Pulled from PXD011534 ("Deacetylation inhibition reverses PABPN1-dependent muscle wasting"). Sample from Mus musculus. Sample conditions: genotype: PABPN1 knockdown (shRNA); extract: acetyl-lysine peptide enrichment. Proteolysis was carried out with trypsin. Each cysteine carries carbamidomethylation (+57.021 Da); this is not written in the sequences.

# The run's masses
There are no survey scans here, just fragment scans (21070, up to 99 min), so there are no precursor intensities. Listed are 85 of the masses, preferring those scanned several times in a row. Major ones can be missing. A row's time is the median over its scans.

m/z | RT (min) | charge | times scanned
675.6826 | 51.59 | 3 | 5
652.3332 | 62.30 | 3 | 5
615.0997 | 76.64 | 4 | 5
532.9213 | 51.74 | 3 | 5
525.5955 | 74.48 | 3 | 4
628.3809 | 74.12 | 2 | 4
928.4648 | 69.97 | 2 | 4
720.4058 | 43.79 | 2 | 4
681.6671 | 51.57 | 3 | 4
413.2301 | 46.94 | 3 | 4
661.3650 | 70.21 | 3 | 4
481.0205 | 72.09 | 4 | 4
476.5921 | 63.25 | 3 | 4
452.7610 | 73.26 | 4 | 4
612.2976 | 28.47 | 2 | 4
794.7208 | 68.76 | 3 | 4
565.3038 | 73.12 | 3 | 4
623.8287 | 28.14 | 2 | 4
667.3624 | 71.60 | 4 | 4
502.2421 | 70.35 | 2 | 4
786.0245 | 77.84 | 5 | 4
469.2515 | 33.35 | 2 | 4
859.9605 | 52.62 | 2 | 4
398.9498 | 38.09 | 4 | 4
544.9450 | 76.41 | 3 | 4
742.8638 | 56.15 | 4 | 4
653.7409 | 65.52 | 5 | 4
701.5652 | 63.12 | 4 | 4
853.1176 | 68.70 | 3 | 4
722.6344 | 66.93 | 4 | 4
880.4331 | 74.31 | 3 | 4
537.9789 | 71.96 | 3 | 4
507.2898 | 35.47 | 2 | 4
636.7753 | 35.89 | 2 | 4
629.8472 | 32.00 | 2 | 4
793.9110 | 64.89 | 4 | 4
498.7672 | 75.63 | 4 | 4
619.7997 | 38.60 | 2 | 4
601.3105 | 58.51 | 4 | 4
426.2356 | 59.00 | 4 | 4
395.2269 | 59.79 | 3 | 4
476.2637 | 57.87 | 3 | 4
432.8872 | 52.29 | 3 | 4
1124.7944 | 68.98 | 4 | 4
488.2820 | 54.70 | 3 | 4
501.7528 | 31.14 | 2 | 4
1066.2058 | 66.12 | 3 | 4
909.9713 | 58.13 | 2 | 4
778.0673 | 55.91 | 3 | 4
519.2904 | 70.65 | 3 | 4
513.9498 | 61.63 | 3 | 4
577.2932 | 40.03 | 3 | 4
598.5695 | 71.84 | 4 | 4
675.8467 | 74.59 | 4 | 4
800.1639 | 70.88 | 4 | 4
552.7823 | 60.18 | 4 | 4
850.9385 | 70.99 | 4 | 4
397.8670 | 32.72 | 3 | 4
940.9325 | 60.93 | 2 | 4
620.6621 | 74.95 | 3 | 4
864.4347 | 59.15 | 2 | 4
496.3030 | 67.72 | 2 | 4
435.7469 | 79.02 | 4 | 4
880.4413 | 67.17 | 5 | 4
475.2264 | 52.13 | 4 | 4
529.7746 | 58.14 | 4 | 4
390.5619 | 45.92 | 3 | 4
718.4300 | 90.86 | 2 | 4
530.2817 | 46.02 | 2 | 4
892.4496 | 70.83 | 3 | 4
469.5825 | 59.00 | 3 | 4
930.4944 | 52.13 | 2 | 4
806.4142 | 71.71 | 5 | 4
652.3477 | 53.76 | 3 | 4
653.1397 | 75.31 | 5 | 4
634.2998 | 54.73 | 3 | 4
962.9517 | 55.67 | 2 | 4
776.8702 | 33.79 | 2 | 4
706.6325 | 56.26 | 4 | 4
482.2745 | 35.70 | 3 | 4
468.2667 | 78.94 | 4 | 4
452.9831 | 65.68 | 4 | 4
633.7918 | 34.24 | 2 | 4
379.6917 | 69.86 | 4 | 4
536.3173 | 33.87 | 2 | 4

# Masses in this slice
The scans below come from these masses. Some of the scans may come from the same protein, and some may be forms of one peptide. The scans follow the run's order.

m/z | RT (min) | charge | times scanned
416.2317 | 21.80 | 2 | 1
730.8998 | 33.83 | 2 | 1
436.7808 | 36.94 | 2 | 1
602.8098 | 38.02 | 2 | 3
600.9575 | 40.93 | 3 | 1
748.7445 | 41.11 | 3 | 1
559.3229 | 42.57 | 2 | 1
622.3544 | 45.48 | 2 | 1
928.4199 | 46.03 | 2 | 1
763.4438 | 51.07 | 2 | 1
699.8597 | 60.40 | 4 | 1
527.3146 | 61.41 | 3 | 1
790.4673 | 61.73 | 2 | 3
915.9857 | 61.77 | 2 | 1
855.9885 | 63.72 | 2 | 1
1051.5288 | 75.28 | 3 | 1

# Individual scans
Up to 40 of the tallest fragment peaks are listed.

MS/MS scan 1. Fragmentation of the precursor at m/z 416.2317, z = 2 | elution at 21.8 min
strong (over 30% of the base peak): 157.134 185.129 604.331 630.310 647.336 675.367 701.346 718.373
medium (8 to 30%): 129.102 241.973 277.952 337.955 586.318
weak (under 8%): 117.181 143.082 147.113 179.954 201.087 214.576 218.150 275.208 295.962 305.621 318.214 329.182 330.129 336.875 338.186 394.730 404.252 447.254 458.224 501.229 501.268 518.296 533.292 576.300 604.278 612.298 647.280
Potential peptides:
1. IAAEEK[Carbamyl]K	90%
Protein: ATP synthase F(0) complex subunit e, mitochondrial (Atp5me, Q06185)
Peaks accounted for:
* 157.134 = a2
* 647.336 = y5
* 718.373 = y6
* 630.310 = y5-NH3
* 701.346 = y6-NH3
* 185.129 = b2
* 129.102 = y1-H2O
* 147.113 = y1
* 318.214 = y2
* 201.087 = int. AE
* 330.129 = int. AEE
* 576.300 = y4
* 501.229 = int. AEEK[Carbamyl]
* 447.254 = y3
* 143.082 = int. AA

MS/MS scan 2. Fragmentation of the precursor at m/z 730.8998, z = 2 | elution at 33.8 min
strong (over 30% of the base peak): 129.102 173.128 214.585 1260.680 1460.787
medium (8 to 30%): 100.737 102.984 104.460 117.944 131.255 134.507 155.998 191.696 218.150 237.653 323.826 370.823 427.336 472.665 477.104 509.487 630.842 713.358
Potential peptides: unassigned

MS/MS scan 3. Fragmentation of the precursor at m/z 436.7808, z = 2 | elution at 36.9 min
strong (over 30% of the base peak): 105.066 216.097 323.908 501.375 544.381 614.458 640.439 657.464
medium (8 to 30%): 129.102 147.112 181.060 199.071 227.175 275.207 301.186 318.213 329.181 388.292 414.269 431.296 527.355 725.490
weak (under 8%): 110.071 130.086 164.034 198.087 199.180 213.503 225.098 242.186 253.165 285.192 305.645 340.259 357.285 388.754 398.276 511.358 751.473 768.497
Potential peptides:
1. SQILLK[Carbamyl]K	90%
Protein: Myosin light chain kinase 2, skeletal/cardiac muscle (Mylk2, Q8VCR8)
Peaks accounted for:
* 216.097 = b2
* 657.464 = y5
* 640.439 = y5-NH3
* 544.381 = y4
* 431.296 = y3
* 129.102 = y1-H2O
* 527.355 = y4-NH3
* 318.213 = y2
* 414.269 = y3-NH3
* 227.175 = int. IL
* 147.112 = y1
* 329.181 = b3
* 301.186 = a3
* 199.071 = b2-NH3
* 130.086 = y1-NH3
* 199.180 = int. IL-CO
* 340.259 = int. ILL
* 285.192 = int. LK[Carbamyl]
* 398.276 = int. LLK[Carbamyl]
* 198.087 = b2-H2O
* 768.497 = y6-NH3
* 511.358 = int. ILLK[Carbamyl]

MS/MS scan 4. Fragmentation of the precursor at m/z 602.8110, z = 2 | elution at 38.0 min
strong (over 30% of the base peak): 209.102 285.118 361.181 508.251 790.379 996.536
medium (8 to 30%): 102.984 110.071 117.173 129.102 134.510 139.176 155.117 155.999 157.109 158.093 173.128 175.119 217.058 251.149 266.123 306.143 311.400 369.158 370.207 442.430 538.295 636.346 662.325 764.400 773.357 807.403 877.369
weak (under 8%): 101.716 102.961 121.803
Potential peptides: no reliable match

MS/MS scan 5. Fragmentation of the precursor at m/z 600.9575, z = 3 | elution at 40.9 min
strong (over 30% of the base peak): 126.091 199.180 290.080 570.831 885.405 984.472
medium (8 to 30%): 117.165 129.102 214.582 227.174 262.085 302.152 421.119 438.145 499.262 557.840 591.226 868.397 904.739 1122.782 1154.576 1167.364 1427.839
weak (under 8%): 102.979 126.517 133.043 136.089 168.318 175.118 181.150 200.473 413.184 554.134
Potential peptides:
1. LICEMK[Acetyl]VEEQHTNK	90%
Protein: Acyl-coenzyme A thioesterase 13 (Acot13, Q9CQR4)
Peaks accounted for:
* 199.180 = a2
* 126.091 = immonium K(ac)-NH3
* 984.472 = y8
* 290.080 = int. CE
* 885.405 = y7
* 1154.576 = y9
* 129.102 = y1-H2O
* 421.119 = int. CEM
* 499.262 = y4
* 227.174 = b2
* 591.226 = int. CEMK[Acetyl]
* 262.085 = int. CE-CO
* 302.152 = int. MK[Acetyl]
* 133.043 = immonium C(cam)

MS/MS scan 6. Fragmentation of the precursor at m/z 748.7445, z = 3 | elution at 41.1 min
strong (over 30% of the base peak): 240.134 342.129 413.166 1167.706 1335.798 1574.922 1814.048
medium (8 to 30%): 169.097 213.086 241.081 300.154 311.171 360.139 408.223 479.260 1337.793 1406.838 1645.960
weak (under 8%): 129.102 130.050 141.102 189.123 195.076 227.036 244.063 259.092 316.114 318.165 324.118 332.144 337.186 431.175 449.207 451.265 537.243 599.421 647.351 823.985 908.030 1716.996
Potential peptides:
1. [Acetyl]-SETAPAAPAAPAPAEK[Acetyl]TPVKKK	90%
2. [Acetyl]-SETAPAAPAAPAPAEKTPVK[Acetyl]KK	5%
The doubt is over which residue is modified.
Protein: Histone H1.4 (H1-4, P43274)
Fragments explained for the leading candidate:
* 1335.798 = y12
* 1574.922 = y15
* 342.129 = b3-H2O
* 1814.048 = y18
* 413.166 = b4-H2O
* 240.134 = int. APA
* 1167.706 = y10
* 479.260 = int. PAAPAA
* 169.097 = int. AP
* 1406.838 = y13
* 1645.960 = y16
* 408.223 = int. PAAPA
* 360.139 = b3
* 241.081 = b2-H2O
* 300.154 = int. EK[Acetyl]
* 311.171 = int. APAA
* 599.421 = y5
* 141.102 = int. AP-CO
* 431.175 = b4
* 337.186 = int. PAAP
* 130.050 = b1
* 129.102 = y1-H2O
* 259.092 = b2
* 332.144 = a3
* 1716.996 = y17

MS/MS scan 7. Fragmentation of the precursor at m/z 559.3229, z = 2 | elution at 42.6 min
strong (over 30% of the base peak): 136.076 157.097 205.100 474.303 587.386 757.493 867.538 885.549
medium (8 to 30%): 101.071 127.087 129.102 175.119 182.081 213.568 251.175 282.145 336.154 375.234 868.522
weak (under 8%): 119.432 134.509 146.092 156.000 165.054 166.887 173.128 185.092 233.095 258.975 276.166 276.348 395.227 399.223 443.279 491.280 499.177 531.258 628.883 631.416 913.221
Potential peptides:
1. TMQK[Acetyl]LVVTR	99%
Protein: Prostaglandin reductase-3 (Ptgr3, Q8BGC4)
Peaks accounted for:
* 885.549 = y7
* 757.493 = y6
* 587.386 = y5
* 205.100 = a2
* 474.303 = y4
* 867.538 = y7-H2O
* 375.234 = y3
* 868.522 = y7-NH3
* 175.119 = y1
* 101.071 = immonium Q
* 233.095 = b2
* 276.166 = y2
* 443.279 = y7++
* 531.258 = b4

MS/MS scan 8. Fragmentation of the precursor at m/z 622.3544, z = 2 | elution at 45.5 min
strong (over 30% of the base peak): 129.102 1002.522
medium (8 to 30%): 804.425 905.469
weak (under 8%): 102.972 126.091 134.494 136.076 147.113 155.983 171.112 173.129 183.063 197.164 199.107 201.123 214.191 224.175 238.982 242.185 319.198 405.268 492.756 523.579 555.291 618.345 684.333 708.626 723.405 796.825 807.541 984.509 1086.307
Potential peptides:
1. KIPTWK[Acetyl]ETAK	99%
Protein: ADP-ribose glycohydrolase MACROD1 (Macrod1, Q922B1)
Peaks accounted for:
* 1002.522 = y8
* 129.102 = y1-H2O
* 804.425 = y6
* 905.469 = y7
* 618.345 = y5
* 242.185 = b2
* 171.112 = int. PT-CO
* 199.107 = int. PT
* 224.175 = b2-H2O
* 984.509 = y8-H2O
* 684.333 = int. PTWK[Acetyl]E
* 492.756 = y8-H2O++
* 555.291 = int. PTWK[Acetyl]
* 201.123 = y2-NH3
* 319.198 = y3
* 147.113 = y1
* 214.191 = a2
* 126.091 = immonium K(ac)-NH3

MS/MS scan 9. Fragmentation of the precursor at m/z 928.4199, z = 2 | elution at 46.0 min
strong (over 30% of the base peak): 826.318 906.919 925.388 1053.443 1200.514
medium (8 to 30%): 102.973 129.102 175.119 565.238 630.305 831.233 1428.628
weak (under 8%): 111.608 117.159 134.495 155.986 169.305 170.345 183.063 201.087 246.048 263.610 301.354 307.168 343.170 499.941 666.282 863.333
Potential peptides:
1. EALGGGK[Acetyl]FGAVCTCTER selected as M+1	99%
Protein: Myosin light chain kinase 2, skeletal/cardiac muscle (Mylk2, Q8VCR8)
Peaks accounted for:
* 1053.443 = y9
* 1200.514 = y10
* 925.388 = y7
* 826.318 = y6
* 175.119 = y1
* 565.238 = y4
* 201.087 = b2
* 666.282 = y5

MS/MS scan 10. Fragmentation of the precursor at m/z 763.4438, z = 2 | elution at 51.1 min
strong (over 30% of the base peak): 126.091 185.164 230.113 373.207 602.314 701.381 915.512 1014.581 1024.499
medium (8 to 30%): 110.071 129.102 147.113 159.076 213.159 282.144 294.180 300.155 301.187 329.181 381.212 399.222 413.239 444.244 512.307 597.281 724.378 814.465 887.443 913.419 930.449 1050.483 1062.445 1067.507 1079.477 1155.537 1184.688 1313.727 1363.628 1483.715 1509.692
Potential peptides:
1. VLEK[Acetyl]VTLVSAAPEK	99%
Protein: Acyl-coenzyme A thioesterase 13 (Acot13, Q9CQR4)
Peaks accounted for:
* 915.512 = y9
* 373.207 = y3
* 1014.581 = y10
* 126.091 = immonium K(ac)-NH3
* 602.314 = y6
* 230.113 = int. SAA
* 185.164 = a2
* 701.381 = y7
* 300.155 = int. EK[Acetyl]
* 213.159 = b2
* 282.144 = int. EK[Acetyl]-H2O
* 444.244 = y4
* 129.102 = y1-H2O
* 512.307 = b4
* 1313.727 = y12
* 814.465 = y8
* 1184.688 = y11
* 147.113 = y1
* 413.239 = int. LEK[Acetyl]
* 329.181 = int. VSAA
* 159.076 = int. SA
* 399.222 = y8-NH3++

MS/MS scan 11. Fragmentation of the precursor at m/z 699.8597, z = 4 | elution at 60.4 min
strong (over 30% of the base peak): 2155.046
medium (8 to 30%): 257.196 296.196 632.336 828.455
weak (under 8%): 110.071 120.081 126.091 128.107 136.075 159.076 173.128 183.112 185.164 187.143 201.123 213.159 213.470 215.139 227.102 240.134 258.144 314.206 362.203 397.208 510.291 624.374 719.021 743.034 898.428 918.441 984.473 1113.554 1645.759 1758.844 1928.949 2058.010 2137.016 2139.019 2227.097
Potential peptides:
1. VTLVSAAPEK[Acetyl]LICEMKVEEQHTNK	85%
Protein: Acyl-coenzyme A thioesterase 13 (Acot13, Q9CQR4)
Peaks accounted for:
* 2155.046 = y17
* 296.196 = b3-H2O
* 185.164 = int. LV-CO
* 159.076 = int. SA
* 2137.016 = y17-H2O
* 173.128 = a2
* 397.208 = int. PEK[Acetyl]
* 201.123 = b2
* 984.473 = y8
* 1645.759 = y13
* 1113.554 = y18++
* 510.291 = int. PEK[Acetyl]L
* 1928.949 = y15
* 2058.010 = y16
* 183.112 = b2-H2O
* 126.091 = immonium K(ac)-NH3
* 1758.844 = y14
* 215.139 = int. TL
* 227.102 = int. PE
* 240.134 = int. AAP
* 314.206 = b3
* 362.203 = y3
* 187.143 = int. TL-CO
* 719.021 = y17+++
* 213.159 = int. LV
* 624.374 = b7-H2O
* 258.144 = int. VSA
* 110.071 = immonium H

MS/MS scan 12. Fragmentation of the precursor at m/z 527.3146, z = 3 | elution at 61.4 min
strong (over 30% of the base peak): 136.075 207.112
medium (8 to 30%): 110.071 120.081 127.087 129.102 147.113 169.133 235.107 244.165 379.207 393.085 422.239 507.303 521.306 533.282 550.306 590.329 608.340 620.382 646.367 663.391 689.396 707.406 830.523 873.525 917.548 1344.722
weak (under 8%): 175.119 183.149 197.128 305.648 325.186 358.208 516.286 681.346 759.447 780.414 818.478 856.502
Potential peptides:
1. VPPVQVSPLIK[Carbamyl]FGR	85%
Protein: ATP synthase F(0) complex subunit e, mitochondrial (Atp5me, Q06185)
Peaks accounted for:
* 663.391 = y5
* 521.306 = b5
* 689.396 = b7-H2O
* 707.406 = b7
* 550.306 = y4
* 379.207 = y3
* 169.133 = a2
* 646.367 = y5-NH3
* 120.081 = immonium F
* 533.282 = y4-NH3
* 917.548 = b9
* 873.525 = y7
* 422.239 = int. PPVQ
* 608.340 = int. PPVQVS
* 325.186 = int. PVQ
* 175.119 = y1
* 759.447 = y6-NH3
* 856.502 = y7-NH3
* 197.128 = b2

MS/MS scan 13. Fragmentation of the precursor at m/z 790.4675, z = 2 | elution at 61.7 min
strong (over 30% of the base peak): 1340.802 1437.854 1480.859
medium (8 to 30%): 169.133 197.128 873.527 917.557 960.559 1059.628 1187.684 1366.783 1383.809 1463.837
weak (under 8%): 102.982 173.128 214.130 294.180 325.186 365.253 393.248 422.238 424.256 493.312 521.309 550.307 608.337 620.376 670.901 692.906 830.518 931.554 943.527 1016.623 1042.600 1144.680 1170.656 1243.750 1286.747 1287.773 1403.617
Same neutral mass as scan 12, at another charge and at about the same time. Recurring here: that scan's b2, b5, y4 and y7.
Potential peptides:
1. VPPVQVSPLIK[Carbamyl]FGR	85%
Protein: ATP synthase F(0) complex subunit e, mitochondrial (Atp5me, Q06185)
Peaks accounted for:
* 1480.859 = y13
* 1383.809 = y12
* 960.559 = y8
* 169.133 = a2
* 1463.837 = y13-NH3
* 197.128 = b2
* 1059.628 = y9
* 873.527 = y7
* 1366.783 = y12-NH3
* 1187.684 = y10
* 422.238 = int. PPVQ
* 521.309 = b5
* 294.180 = b3
* 325.186 = int. PVQ
* 620.376 = b6
* 493.312 = a5
* 1286.747 = y11
* 214.130 = y2-H2O
* 393.248 = b4
* 608.337 = int. PPVQVS
* 550.307 = y4
* 365.253 = a4
* 1170.656 = y10-NH3
* 943.527 = y8-NH3
* 1042.600 = y9-NH3
* 424.256 = int. PVQV

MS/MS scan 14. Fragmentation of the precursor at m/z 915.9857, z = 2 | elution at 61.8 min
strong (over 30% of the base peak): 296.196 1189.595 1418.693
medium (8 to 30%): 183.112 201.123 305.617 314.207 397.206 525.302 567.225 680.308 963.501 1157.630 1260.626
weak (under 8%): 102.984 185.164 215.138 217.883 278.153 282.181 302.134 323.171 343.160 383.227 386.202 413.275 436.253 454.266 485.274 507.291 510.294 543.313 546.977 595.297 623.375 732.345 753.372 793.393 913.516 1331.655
Compared with scan 11, this peptide measures about 965.45 Da lighter. The peaks in common include that scan's b2 and b3. Moved by the same mass: scan 11's y13 to 680.308 (y5 here), y14 to 793.393 (y6 here), y15 to 963.501 (y7 here), y17 to 1189.595 (y9 here).
Potential peptides:
1. VTLVSAAPEK[Acetyl]LICEMK	99%
Protein: Acyl-coenzyme A thioesterase 13 (Acot13, Q9CQR4)
Peaks accounted for:
* 1189.595 = y9
* 1418.693 = y12
* 296.196 = b3-H2O
* 567.225 = y4
* 1260.626 = y10
* 201.123 = b2
* 963.501 = y7
* 680.308 = y5
* 397.206 = int. PEK[Acetyl]
* 183.112 = b2-H2O
* 314.207 = b3
* 1331.655 = y11
* 793.393 = y6
* 510.294 = int. PEK[Acetyl]L
* 413.275 = b4
* 623.375 = int. PEK[Acetyl]LI
* 595.297 = y9++
* 215.138 = int. TL
* 278.153 = y2

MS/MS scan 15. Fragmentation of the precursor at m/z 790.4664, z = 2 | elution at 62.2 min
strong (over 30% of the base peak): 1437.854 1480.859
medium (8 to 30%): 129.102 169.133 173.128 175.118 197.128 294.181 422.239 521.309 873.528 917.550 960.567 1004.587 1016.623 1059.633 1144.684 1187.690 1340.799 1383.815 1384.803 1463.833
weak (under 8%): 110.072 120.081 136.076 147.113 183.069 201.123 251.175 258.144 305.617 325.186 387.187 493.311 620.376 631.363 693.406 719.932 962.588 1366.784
The same precursor as scan 13 and at about the same time. Shared peaks include that scan's b5, b6, y7, y8, y9, y10, y12 and y13.
Potential peptides:
1. VPPVQVSPLIK[Carbamyl]FGR	80%
Protein: ATP synthase F(0) complex subunit e, mitochondrial (Atp5me, Q06185), if the peptide is right
Peaks accounted for:
* 1480.859 = y13
* 169.133 = a2
* 1463.833 = y13-NH3
* 197.128 = b2
* 960.567 = y8
* 1383.815 = y12
* 873.528 = y7
* 521.309 = b5
* 1187.690 = y10
* 294.181 = b3
* 917.550 = b9
* 175.118 = y1
* 1059.633 = y9
* 422.239 = int. PPVQ
* 120.081 = immonium F
* 1366.784 = y12-NH3
* 325.186 = int. PVQ
* 493.311 = a5
* 620.376 = b6

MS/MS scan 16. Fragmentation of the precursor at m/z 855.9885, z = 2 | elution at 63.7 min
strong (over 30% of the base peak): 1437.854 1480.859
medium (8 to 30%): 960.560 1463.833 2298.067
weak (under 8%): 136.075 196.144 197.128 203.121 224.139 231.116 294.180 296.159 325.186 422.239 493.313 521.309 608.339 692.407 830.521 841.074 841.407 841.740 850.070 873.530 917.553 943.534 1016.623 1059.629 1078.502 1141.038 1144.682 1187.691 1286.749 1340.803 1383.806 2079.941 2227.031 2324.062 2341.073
Against scan 13, this peptide measures about 131.04 Da heavier. Recurring here: that scan's y7, y8, y9, y10, y11, y12 and y13.
Potential peptides:
1. MVPPVQVSPLIK[Carbamyl]FGR	80%
Protein: ATP synthase F(0) complex subunit e, mitochondrial (Atp5me, Q06185), if the peptide is right
Peaks accounted for:
* 1480.859 = y13
* 1463.833 = y13-NH3
* 960.560 = y8
* 873.530 = y7
* 1059.629 = y9
* 1187.691 = y10
* 294.180 = int. VPP
* 203.121 = a2
* 422.239 = int. PPVQ
* 521.309 = y9-H2O++
* 1383.806 = y12
* 325.186 = int. PVQ
* 197.128 = int. VP
* 608.339 = int. PPVQVS
* 231.116 = b2
* 943.534 = y8-NH3
* 1286.749 = y11
* 692.407 = y12++

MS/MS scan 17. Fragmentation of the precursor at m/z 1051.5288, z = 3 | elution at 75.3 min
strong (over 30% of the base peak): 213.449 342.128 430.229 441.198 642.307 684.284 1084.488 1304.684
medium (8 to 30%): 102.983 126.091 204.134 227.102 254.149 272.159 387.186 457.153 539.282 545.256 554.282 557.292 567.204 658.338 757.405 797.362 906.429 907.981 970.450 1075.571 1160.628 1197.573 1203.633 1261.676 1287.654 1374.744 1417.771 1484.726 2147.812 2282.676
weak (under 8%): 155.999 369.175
Potential peptides:
1. GDITK[Acetyl]LEVDAIVNAANSSLLGGGGVDGCIHR selected as M+2	30%
2. GDITK[Acetyl]LEVDAIVNAAN[Deamidated]SSLLGGGGVDGCIHR selected as M+1	15%
3. GDITK[Acetyl]LEVDAIVN[Deamidated]AANSSLLGGGGVDGCIHR selected as M+1	15%
A deamidated peptide is hard to tell from a heavier isotope of the unmodified one.
Protein: ADP-ribose glycohydrolase MACROD1 (Macrod1, Q922B1), if the peptide is right
Fragments explained for the leading candidate:
* 1084.488 = y11
* 642.307 = y5
* 126.091 = immonium K(ac)-NH3
* 539.282 = b5-H2O
* 1197.573 = y12
* 387.186 = b4
* 1484.726 = y15
* 557.292 = b5
* 970.450 = y9
* 369.175 = b4-H2O

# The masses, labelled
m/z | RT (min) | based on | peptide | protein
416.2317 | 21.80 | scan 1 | IAAEEK[Carbamyl]K | Atp5me
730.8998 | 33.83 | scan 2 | no label | -
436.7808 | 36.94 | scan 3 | SQILLK[Carbamyl]K | Mylk2
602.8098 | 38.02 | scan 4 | no label | -
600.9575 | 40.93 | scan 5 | LICEMK[Acetyl]VEEQHTNK | Acot13
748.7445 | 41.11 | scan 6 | [Acetyl]-SETAPAAPAAPAPAEK[Acetyl]TPVKKK (site uncertain) | H1-4
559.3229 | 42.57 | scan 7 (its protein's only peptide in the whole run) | TMQK[Acetyl]LVVTR | Ptgr3 (rests on one peptide)
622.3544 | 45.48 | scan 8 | KIPTWK[Acetyl]ETAK | Macrod1
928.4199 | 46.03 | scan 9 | EALGGGK[Acetyl]FGAVCTCTER selected as M+1 | Mylk2
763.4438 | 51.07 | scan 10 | VLEK[Acetyl]VTLVSAAPEK | Acot13
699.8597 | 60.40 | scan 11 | VTLVSAAPEK[Acetyl]LICEMKVEEQHTNK | Acot13
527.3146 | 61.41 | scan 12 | VPPVQVSPLIK[Carbamyl]FGR | Atp5me
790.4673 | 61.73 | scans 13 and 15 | VPPVQVSPLIK[Carbamyl]FGR | Atp5me
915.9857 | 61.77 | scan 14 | VTLVSAAPEK[Acetyl]LICEMK | Acot13
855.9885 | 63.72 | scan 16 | MVPPVQVSPLIK[Carbamyl]FGR (uncertain) | Atp5me, if the peptide is right
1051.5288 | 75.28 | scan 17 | GDITK[Acetyl]LEVDAIVNAANSSLLGGGGVDGCIHR selected as M+2 (only a guess) | Macrod1, if the peptide is right

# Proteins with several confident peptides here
- Scans 1, 12 and 13: 2 peptides of ATP synthase F(0) complex subunit e, mitochondrial (Atp5me, Q06185). These scans cover residues 2-15 and 43-49 of its 71 residues. Scans 15 and 16 may belong here too.
- Scans 3 and 9: 2 peptides of Myosin light chain kinase 2, skeletal/cardiac muscle (Mylk2, Q8VCR8). These scans cover residues 306-322 and 573-579 of its 613 residues.
- Scans 5, 10, 11 and 14: 4 peptides of Acyl-coenzyme A thioesterase 13 (Acot13, Q9CQR4). These scans cover residues 24-51 of its 140 residues.